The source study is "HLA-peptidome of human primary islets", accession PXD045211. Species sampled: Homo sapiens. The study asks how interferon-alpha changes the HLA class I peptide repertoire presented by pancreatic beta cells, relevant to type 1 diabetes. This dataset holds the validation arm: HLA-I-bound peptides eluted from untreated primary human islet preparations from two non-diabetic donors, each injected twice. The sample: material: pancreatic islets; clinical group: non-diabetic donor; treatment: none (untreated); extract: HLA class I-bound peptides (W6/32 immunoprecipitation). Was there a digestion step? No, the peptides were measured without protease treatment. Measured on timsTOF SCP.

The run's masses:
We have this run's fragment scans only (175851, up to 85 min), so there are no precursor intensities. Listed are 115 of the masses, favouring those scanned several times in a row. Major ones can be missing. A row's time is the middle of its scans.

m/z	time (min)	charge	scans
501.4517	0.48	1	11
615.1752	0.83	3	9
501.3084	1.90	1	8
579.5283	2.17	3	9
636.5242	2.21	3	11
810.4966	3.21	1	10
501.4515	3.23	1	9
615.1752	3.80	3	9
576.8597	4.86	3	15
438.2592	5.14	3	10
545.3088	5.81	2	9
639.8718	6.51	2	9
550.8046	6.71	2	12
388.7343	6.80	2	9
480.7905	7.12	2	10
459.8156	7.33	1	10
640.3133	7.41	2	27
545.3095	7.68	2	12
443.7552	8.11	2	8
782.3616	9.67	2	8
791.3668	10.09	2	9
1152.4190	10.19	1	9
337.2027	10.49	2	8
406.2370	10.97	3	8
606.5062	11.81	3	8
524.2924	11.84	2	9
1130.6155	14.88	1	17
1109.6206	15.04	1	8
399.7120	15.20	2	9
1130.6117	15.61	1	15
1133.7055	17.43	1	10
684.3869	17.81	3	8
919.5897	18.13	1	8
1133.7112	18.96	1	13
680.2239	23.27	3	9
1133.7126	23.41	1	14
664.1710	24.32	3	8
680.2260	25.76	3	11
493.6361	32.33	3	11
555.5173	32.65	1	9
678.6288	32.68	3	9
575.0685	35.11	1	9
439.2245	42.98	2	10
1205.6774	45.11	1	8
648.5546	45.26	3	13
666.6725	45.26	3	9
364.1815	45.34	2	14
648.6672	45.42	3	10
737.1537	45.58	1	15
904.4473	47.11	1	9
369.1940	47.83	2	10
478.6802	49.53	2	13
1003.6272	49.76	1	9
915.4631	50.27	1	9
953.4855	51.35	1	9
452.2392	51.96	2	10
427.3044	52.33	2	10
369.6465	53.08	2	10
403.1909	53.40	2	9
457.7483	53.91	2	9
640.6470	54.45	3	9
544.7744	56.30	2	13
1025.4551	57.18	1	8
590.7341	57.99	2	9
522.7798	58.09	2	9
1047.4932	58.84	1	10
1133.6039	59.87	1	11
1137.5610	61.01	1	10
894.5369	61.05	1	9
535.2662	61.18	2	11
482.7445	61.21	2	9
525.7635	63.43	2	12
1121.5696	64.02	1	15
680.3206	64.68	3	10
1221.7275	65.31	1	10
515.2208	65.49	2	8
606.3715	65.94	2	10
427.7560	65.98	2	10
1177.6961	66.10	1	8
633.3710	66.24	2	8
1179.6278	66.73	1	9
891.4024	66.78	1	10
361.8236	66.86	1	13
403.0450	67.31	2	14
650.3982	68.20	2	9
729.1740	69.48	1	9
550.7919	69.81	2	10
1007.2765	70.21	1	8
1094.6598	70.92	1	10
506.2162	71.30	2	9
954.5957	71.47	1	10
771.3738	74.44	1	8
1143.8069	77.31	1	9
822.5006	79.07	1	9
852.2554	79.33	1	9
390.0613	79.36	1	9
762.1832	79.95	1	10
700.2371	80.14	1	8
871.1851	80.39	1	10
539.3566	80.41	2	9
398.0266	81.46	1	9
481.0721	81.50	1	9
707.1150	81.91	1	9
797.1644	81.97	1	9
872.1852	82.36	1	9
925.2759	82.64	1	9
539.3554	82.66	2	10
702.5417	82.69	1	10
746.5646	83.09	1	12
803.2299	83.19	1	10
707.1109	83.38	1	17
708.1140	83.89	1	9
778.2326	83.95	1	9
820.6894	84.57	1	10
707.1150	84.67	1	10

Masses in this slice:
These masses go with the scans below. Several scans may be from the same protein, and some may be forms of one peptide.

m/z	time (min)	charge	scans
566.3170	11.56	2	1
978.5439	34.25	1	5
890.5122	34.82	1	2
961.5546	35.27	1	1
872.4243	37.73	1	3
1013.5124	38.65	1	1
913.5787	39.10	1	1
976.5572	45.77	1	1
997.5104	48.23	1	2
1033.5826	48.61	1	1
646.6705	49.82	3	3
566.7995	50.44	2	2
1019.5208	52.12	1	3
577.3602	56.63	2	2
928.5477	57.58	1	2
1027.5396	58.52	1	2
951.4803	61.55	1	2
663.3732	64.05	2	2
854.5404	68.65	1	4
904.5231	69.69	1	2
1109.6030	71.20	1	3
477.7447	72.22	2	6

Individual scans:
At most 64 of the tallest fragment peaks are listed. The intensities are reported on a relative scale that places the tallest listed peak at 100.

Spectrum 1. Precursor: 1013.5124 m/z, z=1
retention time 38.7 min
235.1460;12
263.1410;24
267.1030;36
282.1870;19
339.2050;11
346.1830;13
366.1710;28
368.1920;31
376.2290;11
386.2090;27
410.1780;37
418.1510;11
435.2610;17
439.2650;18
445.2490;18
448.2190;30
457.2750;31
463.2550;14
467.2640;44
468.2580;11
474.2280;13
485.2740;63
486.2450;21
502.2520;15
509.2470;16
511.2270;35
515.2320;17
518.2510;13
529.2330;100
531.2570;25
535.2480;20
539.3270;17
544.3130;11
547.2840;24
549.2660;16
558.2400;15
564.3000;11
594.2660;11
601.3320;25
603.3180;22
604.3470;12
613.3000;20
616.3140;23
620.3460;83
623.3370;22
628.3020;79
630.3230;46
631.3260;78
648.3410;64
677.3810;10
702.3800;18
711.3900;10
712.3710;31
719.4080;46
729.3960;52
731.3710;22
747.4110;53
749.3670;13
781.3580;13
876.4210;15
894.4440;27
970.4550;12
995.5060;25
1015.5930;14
Best hit: GQSIVYVM[Oxidation]T
Probability correct: 0.99
From: Protein transport protein Sec61 subunit alpha isoform 1 (SEC61A1, P61619)
Interpreted peaks: 235.15 [int VY-CO], 263.14 [int VY], 267.10 [y2], 366.17 [y3], 368.19 [b4-H2O], 376.23 [int IVY], 386.21 [b4], 410.18 [int YVM[Oxidation]], 457.28 [a5], 463.26 [int SIVY], 467.26 [b5-H2O], 468.26 [b5-NH3], 485.27 [b5], 509.25 [int VYVM[Oxidation]], 511.23 [y4-H2O], 529.23 [y4], 564.30 [y5-CH4SO], 620.35 [a6], 628.30 [y5], 630.32 [b6-H2O], 631.33 [b6-NH3], 648.34 [b6], 677.38 [y6-CH4SO], 719.41 [a7], 729.40 [b7-H2O], 747.41 [b7], 876.42 [b8-H2O], 894.44 [b8], 995.51 [parent-H2O]

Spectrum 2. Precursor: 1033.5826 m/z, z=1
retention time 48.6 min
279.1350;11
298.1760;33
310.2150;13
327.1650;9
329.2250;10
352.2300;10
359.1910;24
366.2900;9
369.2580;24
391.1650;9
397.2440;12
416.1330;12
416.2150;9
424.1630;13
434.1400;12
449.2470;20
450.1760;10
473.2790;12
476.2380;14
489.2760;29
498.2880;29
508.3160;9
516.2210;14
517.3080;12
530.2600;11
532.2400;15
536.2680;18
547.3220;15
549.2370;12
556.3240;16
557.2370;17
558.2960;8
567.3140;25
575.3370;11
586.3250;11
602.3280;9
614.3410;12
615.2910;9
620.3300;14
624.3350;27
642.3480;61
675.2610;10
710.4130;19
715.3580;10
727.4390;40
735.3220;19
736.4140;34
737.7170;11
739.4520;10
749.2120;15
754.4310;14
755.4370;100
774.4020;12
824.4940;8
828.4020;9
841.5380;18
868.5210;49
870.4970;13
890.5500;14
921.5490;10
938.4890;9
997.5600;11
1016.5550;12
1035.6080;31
Best hit: SPIVTSGLIM[Oxidation]
Probability correct: 0.99
From: Protein transport protein Sec61 subunit alpha isoform 1 (SEC61A1, P61619) (or a close relative)
Interpreted peaks: 279.14 [y2], 298.18 [b3], 310.22 [int PIV], 359.19 [int TSGL], 397.24 [b4], 449.25 [y4], 498.29 [b5], 536.27 [y5], 567.31 [b6-H2O], 624.34 [b7-H2O], 642.35 [b7], 727.44 [a8], 736.41 [y7], 755.44 [b8], 868.52 [b9], 1016.56 [parent-NH3]

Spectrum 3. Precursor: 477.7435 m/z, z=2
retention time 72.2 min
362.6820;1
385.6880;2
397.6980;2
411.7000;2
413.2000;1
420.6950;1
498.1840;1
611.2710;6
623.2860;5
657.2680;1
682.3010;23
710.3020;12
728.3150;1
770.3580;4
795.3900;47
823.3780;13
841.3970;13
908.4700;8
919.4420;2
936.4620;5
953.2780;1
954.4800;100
Best hit: unassigned

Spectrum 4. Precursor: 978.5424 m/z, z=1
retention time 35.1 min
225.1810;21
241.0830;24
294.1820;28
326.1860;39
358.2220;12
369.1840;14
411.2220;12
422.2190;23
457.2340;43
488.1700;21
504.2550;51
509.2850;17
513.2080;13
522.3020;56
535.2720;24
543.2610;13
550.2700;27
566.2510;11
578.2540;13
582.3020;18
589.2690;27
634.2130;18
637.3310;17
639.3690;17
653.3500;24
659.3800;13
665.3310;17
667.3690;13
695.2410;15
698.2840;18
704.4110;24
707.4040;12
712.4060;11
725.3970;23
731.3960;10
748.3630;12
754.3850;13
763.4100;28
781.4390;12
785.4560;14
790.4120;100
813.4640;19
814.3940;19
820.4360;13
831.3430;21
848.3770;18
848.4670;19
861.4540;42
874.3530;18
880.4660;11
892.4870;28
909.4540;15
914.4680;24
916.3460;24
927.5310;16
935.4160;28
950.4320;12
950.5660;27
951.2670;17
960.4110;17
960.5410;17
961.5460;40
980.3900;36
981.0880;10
Best hit: VLEDPVHAV
Probability correct: 0.99
From: Protein transport protein Sec61 subunit alpha isoform 1 (SEC61A1, P61619)
Interpreted peaks: 326.19 [y3], 457.23 [b4], 522.30 [y5], 637.33 [y6], 653.35 [b6], 748.36 [y7-H2O], 790.41 [b7], 861.45 [b8], 960.54 [parent-H2O]

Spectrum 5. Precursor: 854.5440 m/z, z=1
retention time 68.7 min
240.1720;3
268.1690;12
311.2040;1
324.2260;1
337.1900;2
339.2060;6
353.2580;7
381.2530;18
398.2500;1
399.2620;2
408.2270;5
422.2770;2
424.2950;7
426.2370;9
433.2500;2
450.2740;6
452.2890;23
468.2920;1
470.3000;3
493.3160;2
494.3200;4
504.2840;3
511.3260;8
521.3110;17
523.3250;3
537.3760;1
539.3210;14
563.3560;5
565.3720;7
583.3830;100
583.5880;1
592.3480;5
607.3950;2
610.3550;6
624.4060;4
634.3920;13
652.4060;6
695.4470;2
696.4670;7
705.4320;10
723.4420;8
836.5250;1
Best hit: ASIPGILAL
Probability correct: 0.98
From: Pre-mRNA-processing factor 19 (PRPF19, Q9UMS4)
Interpreted peaks: 268.17 [int IPG], 381.25 [int IPGI], 408.23 [b5-H2O], 426.24 [b5], 452.29 [int PGILA], 511.33 [a6], 521.31 [b6-H2O], 539.32 [b6], 583.38 [y6], 624.41 [a7], 634.39 [b7-H2O], 652.41 [b7], 695.45 [a8], 696.47 [y7], 705.43 [b8-H2O], 723.44 [b8], 836.53 [parent-H2O]

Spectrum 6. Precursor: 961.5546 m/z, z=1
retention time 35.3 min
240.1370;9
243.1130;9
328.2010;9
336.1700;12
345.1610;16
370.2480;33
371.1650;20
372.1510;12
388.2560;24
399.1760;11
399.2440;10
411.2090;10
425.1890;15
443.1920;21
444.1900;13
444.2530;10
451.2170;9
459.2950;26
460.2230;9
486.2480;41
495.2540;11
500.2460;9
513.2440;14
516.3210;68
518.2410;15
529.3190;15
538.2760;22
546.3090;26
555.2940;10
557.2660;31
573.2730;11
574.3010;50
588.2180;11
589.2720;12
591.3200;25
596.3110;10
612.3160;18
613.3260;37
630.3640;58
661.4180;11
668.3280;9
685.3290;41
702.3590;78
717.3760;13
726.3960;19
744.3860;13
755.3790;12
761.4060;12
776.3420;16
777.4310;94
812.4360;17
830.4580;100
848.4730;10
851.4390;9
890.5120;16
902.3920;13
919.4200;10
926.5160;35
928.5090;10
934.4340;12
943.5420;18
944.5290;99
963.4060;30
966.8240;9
Best hit: ALFNGAQKL
Probability correct: 0.99
From: Protein transport protein Sec61 subunit alpha isoform 1 (SEC61A1, P61619) (or a close relative)
Interpreted peaks: 243.11 [int NGA], 328.20 [int AQK], 370.25 [y3-H2O], 371.17 [int NGAQ], 388.26 [y3], 459.30 [y4], 516.32 [y5], 546.31 [a6], 557.27 [b6-NH3], 574.30 [b6], 613.33 [y6-NH3], 630.36 [y6], 685.33 [b7-NH3], 702.36 [b7], 777.43 [y7], 812.44 [b8-H2O], 830.46 [b8], 890.51 [y8], 943.54 [parent-H2O], 944.53 [parent-NH3]

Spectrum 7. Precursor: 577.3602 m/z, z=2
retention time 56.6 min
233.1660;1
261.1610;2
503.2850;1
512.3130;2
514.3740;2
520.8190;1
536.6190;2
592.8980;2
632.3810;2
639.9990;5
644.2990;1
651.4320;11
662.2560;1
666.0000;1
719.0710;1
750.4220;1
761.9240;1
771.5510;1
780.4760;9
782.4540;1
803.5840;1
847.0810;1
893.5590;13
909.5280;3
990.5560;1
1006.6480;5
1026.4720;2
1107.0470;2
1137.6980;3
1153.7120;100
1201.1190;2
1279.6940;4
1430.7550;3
Best hit: FLLEHIRIL
Probability correct: 0.99
From: Nischarin (NISCH, Q9Y2I1)
Interpreted peaks: 233.17 [a2], 261.16 [b2], 503.29 [b4], 514.37 [y4], 651.43 [y5], 780.48 [y6], 893.56 [y7], 909.53 [b7], 1006.65 [y8], 1153.71 [parent]

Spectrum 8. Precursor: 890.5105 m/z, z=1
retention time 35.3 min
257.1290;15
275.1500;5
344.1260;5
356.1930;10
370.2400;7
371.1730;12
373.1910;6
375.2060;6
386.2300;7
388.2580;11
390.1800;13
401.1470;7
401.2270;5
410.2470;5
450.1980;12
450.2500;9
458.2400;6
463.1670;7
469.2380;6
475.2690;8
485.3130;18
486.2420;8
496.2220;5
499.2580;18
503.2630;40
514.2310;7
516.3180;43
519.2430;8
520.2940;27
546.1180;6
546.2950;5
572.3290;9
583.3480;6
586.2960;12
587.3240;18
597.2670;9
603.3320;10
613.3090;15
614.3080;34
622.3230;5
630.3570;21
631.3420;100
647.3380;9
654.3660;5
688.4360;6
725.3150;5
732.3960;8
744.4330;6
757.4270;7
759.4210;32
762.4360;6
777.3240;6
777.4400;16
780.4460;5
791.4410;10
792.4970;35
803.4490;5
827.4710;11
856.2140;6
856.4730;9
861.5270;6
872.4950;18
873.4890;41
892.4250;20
Relative to scan 6, this peptide measures about 71.04 Da lighter. Shared peaks include scan 6's y3, y5, y6 and y7. Shifted by that mass: scan 6's b6 to 503.26 (b5 here), b8 to 759.42 (b7 here).
Best hit: LFNGAQKL
Probability correct: 0.99
From: Protein transport protein Sec61 subunit alpha isoform 1 (SEC61A1, P61619) (or a close relative)
Interpreted peaks: 257.13 [int GAQ], 371.17 [int NGAQ], 375.21 [b3], 388.26 [y3], 390.18 [int FNGA], 475.27 [a5], 486.24 [b5-NH3], 503.26 [b5], 516.32 [y5], 613.31 [b6-H2O], 614.31 [b6-NH3], 630.36 [y6], 759.42 [b7], 777.44 [y7], 872.50 [parent-H2O], 873.49 [parent-NH3]

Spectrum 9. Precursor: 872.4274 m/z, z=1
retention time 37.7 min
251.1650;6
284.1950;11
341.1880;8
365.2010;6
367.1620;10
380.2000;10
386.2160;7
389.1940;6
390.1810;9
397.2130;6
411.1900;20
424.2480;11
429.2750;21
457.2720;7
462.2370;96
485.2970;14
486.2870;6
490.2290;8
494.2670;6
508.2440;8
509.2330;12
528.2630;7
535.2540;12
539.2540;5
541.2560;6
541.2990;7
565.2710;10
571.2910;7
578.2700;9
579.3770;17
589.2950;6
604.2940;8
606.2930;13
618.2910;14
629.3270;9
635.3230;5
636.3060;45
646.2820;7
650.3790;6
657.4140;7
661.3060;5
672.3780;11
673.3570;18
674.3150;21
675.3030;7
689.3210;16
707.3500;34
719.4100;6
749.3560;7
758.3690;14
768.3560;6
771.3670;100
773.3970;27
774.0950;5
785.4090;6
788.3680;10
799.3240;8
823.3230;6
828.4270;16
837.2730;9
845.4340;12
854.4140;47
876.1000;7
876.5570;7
Best hit: TPPDPGAAF
Probability correct: 0.99
From: Zinc phosphodiesterase ELAC protein 2 (ELAC2, Q9BQ52)
Interpreted peaks: 367.16 [int PDPG], 411.19 [b4], 462.24 [y5], 490.23 [b5-H2O], 508.24 [b5], 509.23 [int PDPGAA], 535.25 [int PPDPGA], 565.27 [b6], 618.29 [b7-H2O], 636.31 [b7], 674.32 [y7], 689.32 [b8-H2O], 707.35 [b8], 771.37 [y8], 854.41 [parent-H2O]

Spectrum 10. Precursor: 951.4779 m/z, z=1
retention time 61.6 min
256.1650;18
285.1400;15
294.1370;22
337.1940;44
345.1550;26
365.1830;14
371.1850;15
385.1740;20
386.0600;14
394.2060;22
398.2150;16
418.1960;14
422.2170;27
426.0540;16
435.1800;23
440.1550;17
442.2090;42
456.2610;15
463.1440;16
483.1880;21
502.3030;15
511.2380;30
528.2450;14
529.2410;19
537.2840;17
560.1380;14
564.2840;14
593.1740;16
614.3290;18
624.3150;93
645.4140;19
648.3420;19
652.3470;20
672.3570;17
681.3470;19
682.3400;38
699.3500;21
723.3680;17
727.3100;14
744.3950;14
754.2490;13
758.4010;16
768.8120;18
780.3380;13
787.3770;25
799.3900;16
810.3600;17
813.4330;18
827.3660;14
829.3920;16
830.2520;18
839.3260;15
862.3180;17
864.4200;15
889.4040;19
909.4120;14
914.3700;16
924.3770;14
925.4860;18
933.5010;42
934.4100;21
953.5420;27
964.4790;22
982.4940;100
Best hit: SPWASLGSF
Probability correct: 0.99
From: Beta-1,3-N-acetylglucosaminyltransferase radical fringe (RFNG, Q9Y644)
Interpreted peaks: 442.21 [b4], 511.24 [b5-H2O], 529.24 [b5], 624.32 [b6-H2O], 681.35 [b7-H2O], 699.35 [b7], 864.42 [y8], 934.41 [parent-NH3]

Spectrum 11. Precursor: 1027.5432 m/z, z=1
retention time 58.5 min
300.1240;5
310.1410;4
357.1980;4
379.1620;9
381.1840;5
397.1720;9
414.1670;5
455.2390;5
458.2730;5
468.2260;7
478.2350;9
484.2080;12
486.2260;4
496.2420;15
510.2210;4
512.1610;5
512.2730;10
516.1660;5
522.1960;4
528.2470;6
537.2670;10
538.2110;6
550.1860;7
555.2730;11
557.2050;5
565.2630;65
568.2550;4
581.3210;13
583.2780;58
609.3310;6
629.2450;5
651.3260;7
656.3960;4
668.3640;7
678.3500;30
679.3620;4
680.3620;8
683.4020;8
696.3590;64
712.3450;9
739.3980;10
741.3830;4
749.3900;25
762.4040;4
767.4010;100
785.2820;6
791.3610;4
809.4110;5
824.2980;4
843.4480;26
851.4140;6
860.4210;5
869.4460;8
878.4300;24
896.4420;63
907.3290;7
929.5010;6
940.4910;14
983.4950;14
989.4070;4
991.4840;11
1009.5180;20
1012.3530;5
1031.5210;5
Best hit: SPPDSVLAEL
Probability correct: 0.98
From: AP-4 complex accessory subunit RUSC2 (RUSC2, Q8N2Y8)
Interpreted peaks: 300.12 [int PDS], 310.14 [int PPD], 397.17 [b4], 484.21 [b5], 496.24 [int PPDSV], 512.27 [int PDSVL], 555.27 [a6], 565.26 [b6-H2O], 583.28 [b6], 609.33 [int PPDSVL], 668.36 [a7], 678.35 [b7-H2O], 679.36 [b7-H2O 13C], 696.36 [b7], 739.40 [a8], 749.39 [b8-H2O], 767.40 [b8], 843.45 [y8], 878.43 [b9-H2O], 896.44 [b9], 940.49 [y9], 1009.52 [parent-H2O]

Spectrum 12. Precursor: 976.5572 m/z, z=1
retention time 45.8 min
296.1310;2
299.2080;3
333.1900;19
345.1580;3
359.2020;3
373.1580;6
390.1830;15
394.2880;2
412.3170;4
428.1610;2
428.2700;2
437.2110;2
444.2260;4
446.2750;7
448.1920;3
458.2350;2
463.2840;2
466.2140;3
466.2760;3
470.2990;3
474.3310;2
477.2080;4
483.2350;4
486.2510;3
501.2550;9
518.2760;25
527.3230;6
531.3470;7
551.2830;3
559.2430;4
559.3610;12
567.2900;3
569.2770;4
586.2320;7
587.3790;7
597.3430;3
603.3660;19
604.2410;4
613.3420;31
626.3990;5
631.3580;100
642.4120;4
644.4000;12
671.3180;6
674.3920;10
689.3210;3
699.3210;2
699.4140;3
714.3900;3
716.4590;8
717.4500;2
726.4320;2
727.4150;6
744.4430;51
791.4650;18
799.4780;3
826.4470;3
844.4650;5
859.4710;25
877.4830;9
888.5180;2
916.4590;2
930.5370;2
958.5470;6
Best hit: GQFGKILDV
Probability correct: 0.99
From: RNA binding protein fox-1 homolog 1 (RBFOX1, Q9NWB1) (or a close relative)
Interpreted peaks: 299.21 [int GKI], 333.19 [int FGK], 390.18 [b4], 446.28 [int FGKI], 470.30 [int KILD], 518.28 [b5], 587.38 [y5], 603.37 [a6], 613.34 [b6-H2O], 631.36 [b6], 644.40 [y6], 726.43 [b7-H2O], 727.42 [b7-NH3], 744.44 [b7], 791.47 [y7], 859.47 [b8], 958.55 [parent-H2O]

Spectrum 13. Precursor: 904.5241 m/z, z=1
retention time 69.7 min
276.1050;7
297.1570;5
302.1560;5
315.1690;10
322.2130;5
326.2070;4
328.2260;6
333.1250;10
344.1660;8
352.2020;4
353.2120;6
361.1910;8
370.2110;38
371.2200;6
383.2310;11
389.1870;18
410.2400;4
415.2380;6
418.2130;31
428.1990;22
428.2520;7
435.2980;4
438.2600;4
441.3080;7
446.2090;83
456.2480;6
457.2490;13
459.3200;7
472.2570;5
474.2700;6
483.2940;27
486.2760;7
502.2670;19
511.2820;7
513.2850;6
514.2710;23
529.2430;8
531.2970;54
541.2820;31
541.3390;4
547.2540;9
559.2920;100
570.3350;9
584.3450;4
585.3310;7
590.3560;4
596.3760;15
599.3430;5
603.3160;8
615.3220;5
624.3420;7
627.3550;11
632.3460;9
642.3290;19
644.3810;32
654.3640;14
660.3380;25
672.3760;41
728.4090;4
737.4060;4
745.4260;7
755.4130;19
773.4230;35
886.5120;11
Best hit: GLSGMILTL
Probability correct: 0.85
Alternatives: NLSMITLI (0.10)
More than one peptide fits the precursor and some of the fragments.
From: Zinc phosphodiesterase ELAC protein 2 (ELAC2, Q9BQ52)
Interpreted peaks under the best match: 276.11 [int SGM], 297.16 [b4-H2O], 302.16 [int GMI], 315.17 [b4], 328.23 [y3-H2O], 389.19 [int LSGM], 415.24 [int GMIL], 418.21 [a5], 428.20 [b5-H2O], 441.31 [y4-H2O], 446.21 [b5], 459.32 [y4], 531.30 [a6], 541.28 [b6-H2O], 559.29 [b6], 590.36 [y5], 644.38 [a7], 654.36 [b7-H2O], 672.38 [b7], 745.43 [a8], 755.41 [b8-H2O], 773.42 [b8], 886.51 [parent-H2O]

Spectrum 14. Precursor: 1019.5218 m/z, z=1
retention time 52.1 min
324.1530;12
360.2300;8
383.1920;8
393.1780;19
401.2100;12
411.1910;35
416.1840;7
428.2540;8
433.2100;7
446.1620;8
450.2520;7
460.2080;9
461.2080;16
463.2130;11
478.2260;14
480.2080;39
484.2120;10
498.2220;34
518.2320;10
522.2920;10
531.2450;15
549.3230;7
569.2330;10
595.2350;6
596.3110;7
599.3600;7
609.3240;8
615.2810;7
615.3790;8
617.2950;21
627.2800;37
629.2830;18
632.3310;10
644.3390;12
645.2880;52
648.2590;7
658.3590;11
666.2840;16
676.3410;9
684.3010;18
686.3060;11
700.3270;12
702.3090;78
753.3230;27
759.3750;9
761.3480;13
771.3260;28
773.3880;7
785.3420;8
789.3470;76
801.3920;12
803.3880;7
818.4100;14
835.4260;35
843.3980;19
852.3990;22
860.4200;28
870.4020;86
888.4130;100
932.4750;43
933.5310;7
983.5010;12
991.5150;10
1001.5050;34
Best hit: SPPESFGSVL
Probability correct: 0.99
From: Protein transport protein Sec61 subunit alpha isoform 1 (SEC61A1, P61619)
Interpreted peaks: 324.15 [int PPE], 383.19 [a4], 411.19 [b4], 461.21 [int PESF], 480.21 [b5-H2O], 498.22 [b5], 518.23 [int PESFG], 522.29 [y5], 609.32 [y6], 615.28 [int PPESFG], 617.30 [a6], 627.28 [b6-H2O], 645.29 [b6], 684.30 [b7-H2O], 702.31 [b7], 761.35 [a8], 771.33 [b8-H2O], 789.35 [b8], 835.43 [y8], 860.42 [a9], 870.40 [b9-H2O], 888.41 [b9], 932.48 [y9], 1001.51 [parent-H2O]

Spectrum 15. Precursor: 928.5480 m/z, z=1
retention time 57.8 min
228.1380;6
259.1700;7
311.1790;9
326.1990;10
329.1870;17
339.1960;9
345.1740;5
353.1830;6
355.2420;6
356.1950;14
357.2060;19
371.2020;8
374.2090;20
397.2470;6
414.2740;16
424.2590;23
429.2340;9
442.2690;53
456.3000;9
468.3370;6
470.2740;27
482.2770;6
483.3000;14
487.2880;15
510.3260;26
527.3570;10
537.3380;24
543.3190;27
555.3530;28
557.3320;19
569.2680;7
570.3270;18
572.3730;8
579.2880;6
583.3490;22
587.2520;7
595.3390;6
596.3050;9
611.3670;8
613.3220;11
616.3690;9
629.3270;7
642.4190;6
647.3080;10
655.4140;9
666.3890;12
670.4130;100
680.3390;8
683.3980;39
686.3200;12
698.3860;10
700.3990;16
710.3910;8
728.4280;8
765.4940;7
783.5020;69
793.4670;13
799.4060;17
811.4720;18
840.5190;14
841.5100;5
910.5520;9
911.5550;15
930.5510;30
Best hit: SLGAILQQV
Probability correct: 0.99
From: RNA polymerase II elongation factor ELL2 (ELL2, O00472)
Interpreted peaks: 228.14 [y2-H2O], 311.18 [b4-H2O], 329.19 [b4], 355.24 [int ILQ], 356.20 [y3-H2O], 374.21 [y3], 414.27 [a5], 424.26 [b5-H2O], 442.27 [b5], 470.27 [y4-NH3], 483.30 [int ILQQ], 487.29 [y4], 527.36 [a6], 537.34 [b6-H2O], 555.35 [b6], 583.35 [y5-NH3], 655.41 [a7], 666.39 [b7-NH3], 683.40 [b7], 728.43 [y7], 793.47 [b8-H2O], 811.47 [b8], 841.51 [y8], 910.55 [parent-H2O], 911.56 [parent-NH3]

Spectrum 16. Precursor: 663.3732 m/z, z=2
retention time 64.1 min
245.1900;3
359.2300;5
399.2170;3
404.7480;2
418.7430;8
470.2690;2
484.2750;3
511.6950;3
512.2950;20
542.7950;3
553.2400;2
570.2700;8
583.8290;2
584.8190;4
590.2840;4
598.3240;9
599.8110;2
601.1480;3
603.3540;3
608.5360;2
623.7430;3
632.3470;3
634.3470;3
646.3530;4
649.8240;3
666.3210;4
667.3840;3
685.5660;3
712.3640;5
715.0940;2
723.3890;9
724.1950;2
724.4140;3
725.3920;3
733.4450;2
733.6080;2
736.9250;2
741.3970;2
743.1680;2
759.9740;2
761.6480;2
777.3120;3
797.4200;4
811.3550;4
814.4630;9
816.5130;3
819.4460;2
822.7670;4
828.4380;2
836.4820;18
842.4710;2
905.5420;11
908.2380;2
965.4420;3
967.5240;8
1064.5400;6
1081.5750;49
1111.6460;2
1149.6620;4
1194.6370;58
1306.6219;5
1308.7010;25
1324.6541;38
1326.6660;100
Best hit: RQNLPNLMNLI
Probability correct: 0.99
From: Protein transport protein Sec61 subunit alpha isoform 1 (SEC61A1, P61619) (or a close relative)
Interpreted peaks: 245.19 [y2], 359.23 [y3], 399.22 [b3], 418.74 [b7++], 484.28 [b8++], 512.30 [b4], 570.27 [int PNLMN], 603.35 [y5], 723.39 [b6], 797.42 [y7-NH3], 814.46 [y7], 819.45 [b7-NH3], 836.48 [b7], 967.52 [b8], 1064.54 [b9-NH3], 1081.58 [b9], 1194.64 [b10]

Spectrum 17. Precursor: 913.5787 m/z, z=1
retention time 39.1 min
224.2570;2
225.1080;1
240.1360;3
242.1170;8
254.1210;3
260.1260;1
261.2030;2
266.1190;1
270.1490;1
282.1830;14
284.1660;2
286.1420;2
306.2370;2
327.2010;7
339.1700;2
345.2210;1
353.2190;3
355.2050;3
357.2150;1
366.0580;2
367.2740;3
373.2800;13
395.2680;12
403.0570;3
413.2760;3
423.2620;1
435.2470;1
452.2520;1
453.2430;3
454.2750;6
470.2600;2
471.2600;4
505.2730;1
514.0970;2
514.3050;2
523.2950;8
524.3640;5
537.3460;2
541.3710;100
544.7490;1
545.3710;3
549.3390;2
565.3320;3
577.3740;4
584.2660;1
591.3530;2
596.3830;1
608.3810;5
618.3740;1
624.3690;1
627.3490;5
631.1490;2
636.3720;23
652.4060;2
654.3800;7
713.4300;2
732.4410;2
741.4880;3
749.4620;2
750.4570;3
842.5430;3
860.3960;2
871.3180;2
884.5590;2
Best hit: ATSIPAILK
Probability correct: 0.99
From: Pre-mRNA-processing factor 19 (PRPF19, Q9UMS4)
Interpreted peaks: 260.13 [b3], 282.18 [int IPA], 355.21 [b4-H2O], 373.28 [y3], 395.27 [int IPAI], 452.25 [b5-H2O], 470.26 [b5], 523.30 [b6-H2O], 541.37 [y5], 636.37 [b7-H2O], 654.38 [b7], 741.49 [y7], 749.46 [b8-H2O], 842.54 [y8]

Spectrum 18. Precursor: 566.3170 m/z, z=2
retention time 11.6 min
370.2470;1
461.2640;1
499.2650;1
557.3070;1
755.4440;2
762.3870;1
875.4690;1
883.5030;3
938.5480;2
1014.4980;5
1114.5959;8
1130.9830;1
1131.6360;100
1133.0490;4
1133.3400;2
Best hit: KQLKEQQMV
Probability correct: 0.90
From: Protein transport protein Sec61 subunit alpha isoform 1 (SEC61A1, P61619) (or a close relative)
Interpreted peaks: 370.25 [b3], 499.27 [b8-NH3++], 557.31 [parent-H2O++], 755.44 [b6], 762.39 [y6], 875.47 [y7], 883.50 [b7], 1131.64 [parent]

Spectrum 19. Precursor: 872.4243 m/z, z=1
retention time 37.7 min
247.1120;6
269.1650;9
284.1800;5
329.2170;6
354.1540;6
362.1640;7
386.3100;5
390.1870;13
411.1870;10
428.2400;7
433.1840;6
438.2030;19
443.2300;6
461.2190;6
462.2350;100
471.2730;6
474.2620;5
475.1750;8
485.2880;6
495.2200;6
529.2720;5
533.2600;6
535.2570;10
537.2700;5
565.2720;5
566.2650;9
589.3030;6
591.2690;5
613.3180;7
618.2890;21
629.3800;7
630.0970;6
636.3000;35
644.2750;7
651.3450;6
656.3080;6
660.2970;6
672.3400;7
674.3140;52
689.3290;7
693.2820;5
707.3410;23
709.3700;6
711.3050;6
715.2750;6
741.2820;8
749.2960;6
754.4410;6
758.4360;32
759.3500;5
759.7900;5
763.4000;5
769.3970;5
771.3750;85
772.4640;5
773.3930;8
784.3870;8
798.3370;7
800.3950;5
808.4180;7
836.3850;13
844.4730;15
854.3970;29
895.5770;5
The same precursor as scan 9 and at about the same time. The peaks in common include that scan's b4, b6, b7, b8, y5, y7 and y8.
Best hit: TPPDPGAAF
Probability correct: 0.99
From: Zinc phosphodiesterase ELAC protein 2 (ELAC2, Q9BQ52)
Interpreted peaks: 411.19 [b4], 438.20 [int PDPGA], 462.24 [y5], 535.26 [int PPDPGA], 537.27 [a6], 565.27 [b6], 618.29 [b7-H2O], 636.30 [b7], 656.31 [y7-H2O], 674.31 [y7], 689.33 [b8-H2O], 707.34 [b8], 771.38 [y8], 854.40 [parent-H2O]

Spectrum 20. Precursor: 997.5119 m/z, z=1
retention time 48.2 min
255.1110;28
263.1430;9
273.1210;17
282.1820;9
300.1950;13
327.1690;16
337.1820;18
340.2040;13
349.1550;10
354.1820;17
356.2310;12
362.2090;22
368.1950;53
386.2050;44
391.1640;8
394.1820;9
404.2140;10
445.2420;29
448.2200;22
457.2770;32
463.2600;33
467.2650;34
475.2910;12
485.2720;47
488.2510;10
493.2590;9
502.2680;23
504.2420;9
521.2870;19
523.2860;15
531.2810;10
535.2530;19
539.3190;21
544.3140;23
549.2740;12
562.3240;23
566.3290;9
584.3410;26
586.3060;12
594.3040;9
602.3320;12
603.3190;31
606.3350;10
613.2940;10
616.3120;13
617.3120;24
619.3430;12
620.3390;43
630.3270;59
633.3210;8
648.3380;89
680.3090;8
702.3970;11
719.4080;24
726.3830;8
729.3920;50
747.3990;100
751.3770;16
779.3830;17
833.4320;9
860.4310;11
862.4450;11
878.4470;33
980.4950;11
Against scan 1, the neutral mass is about 16.00 Da lighter. Recurring here: scan 1's b4, b5, b6 and b7. Shifted by that mass: that scan's b8 to 878.45.
Best hit: GQSIVYVMT
Probability correct: 0.99
From: Protein transport protein Sec61 subunit alpha isoform 1 (SEC61A1, P61619)
Interpreted peaks: 263.14 [int VY], 273.12 [b3], 282.18 [int SIV-H2O], 300.20 [int SIV], 362.21 [int VYV], 368.20 [b4-H2O], 386.21 [b4], 394.18 [int YVM], 457.28 [a5], 463.26 [int SIVY], 467.27 [b5-H2O], 475.29 [int IVYV], 485.27 [b5], 594.30 [y5-H2O], 620.34 [a6], 630.33 [b6-H2O], 648.34 [b6], 719.41 [a7], 729.39 [b7-H2O], 747.40 [b7], 860.43 [b8-H2O], 878.45 [b8]

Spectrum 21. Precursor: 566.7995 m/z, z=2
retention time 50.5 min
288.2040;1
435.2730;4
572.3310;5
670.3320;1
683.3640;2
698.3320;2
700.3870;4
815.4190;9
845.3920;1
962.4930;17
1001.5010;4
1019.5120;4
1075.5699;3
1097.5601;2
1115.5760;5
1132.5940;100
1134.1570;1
Best hit: GLFDQHFRL
Probability correct: 0.99
From: Nischarin (NISCH, Q9Y2I1)
Interpreted peaks: 288.20 [y2], 435.27 [y3], 572.33 [y4], 670.33 [a6], 683.36 [y5-NH3], 698.33 [b6], 700.39 [y5], 815.42 [y6], 845.39 [b7], 962.49 [y7], 1001.50 [b8], 1075.57 [y8], 1132.59 [parent]

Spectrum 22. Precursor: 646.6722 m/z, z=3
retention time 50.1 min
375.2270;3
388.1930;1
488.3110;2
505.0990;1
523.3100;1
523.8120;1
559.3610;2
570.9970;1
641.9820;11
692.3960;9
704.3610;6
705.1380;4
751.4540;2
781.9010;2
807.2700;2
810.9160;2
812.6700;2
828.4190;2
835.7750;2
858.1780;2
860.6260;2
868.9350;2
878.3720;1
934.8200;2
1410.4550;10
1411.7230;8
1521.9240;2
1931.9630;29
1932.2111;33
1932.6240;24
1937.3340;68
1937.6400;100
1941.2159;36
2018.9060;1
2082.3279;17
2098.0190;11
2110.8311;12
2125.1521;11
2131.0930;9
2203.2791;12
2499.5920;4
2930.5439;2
Best hit: no reliable match

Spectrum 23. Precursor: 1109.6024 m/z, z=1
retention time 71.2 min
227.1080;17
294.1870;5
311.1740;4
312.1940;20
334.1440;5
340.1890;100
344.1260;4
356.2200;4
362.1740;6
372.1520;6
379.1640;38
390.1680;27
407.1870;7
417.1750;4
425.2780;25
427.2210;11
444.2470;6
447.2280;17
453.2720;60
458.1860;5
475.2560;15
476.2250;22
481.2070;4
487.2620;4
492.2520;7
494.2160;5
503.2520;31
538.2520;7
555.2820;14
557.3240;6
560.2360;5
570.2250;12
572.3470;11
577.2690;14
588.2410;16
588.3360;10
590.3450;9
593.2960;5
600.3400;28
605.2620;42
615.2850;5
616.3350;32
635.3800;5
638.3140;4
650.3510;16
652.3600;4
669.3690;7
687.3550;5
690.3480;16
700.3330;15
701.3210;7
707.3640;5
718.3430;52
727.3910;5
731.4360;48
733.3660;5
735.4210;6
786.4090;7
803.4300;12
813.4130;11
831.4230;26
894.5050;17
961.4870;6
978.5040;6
Best hit: SQYPEIIFL
Probability correct: 0.99
From: Zinc phosphodiesterase ELAC protein 2 (ELAC2, Q9BQ52)
Interpreted peaks: 340.19 [int PEI], 356.22 [int EII], 372.15 [int YPE-H2O], 379.16 [b3], 390.17 [int YPE], 453.27 [int PEII], 476.23 [b4], 503.25 [int YPEI], 577.27 [a5], 588.24 [b5-NH3], 600.34 [int PEIIF], 605.26 [b5], 690.35 [a6], 700.33 [b6-H2O], 701.32 [b6-NH3], 718.34 [b6], 731.44 [y6], 803.43 [a7], 813.41 [b7-H2O], 831.42 [b7], 894.51 [y7], 961.49 [b8-NH3], 978.50 [b8]

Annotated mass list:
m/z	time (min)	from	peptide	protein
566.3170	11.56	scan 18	KQLKEQQMV	SEC61A1 (or a close relative)
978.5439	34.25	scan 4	VLEDPVHAV	SEC61A1
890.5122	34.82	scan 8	LFNGAQKL	SEC61A1 (or a close relative)
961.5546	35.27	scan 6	ALFNGAQKL	SEC61A1 (or a close relative)
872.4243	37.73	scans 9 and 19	TPPDPGAAF	ELAC2
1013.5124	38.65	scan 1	GQSIVYVM[Oxidation]T	SEC61A1
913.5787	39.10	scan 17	ATSIPAILK	PRPF19
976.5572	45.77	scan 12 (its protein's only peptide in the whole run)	GQFGKILDV	RBFOX1 (or a close relative) (rests on one peptide)
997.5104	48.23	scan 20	GQSIVYVMT	SEC61A1
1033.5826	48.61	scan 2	SPIVTSGLIM[Oxidation]	SEC61A1 (or a close relative)
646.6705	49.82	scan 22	not assigned	-
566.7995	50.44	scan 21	GLFDQHFRL	NISCH
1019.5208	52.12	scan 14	SPPESFGSVL	SEC61A1
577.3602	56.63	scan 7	FLLEHIRIL	NISCH
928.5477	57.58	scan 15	SLGAILQQV	ELL2
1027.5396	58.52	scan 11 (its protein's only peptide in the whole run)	SPPDSVLAEL	RUSC2 (rests on one peptide)
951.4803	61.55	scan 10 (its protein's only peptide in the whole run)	SPWASLGSF	RFNG (rests on one peptide)
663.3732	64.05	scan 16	RQNLPNLMNLI	SEC61A1 (or a close relative)
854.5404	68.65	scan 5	ASIPGILAL	PRPF19
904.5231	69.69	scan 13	GLSGMILTL	ELAC2
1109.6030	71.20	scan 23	SQYPEIIFL	ELAC2
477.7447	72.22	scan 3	not assigned	-

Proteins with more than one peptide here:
- Scans 1, 2, 4, 6, 8, 14, 16, 18 and 20: 8 peptides of Protein transport protein Sec61 subunit alpha isoform 1 (SEC61A1, P61619). These scans cover residues 82-91, 110-118, 126-134, 236-246, 346-362 and 392-400 of its 476 residues. 5 of the peptides could also come from a close relative.
- Scans 5 and 17: 2 peptides of Pre-mRNA-processing factor 19 (PRPF19, Q9UMS4). These scans cover residues 68-76 and 219-227 of its 504 residues.
- Scans 7 and 21: 2 peptides of Nischarin (NISCH, Q9Y2I1). These scans cover residues 700-708 and 1238-1246 of its 1504 residues.
- Scans 9, 13, 19 and 23: 3 peptides of Zinc phosphodiesterase ELAC protein 2 (ELAC2, Q9BQ52). These scans cover residues 120-128, 298-306 and 478-486 of its 826 residues.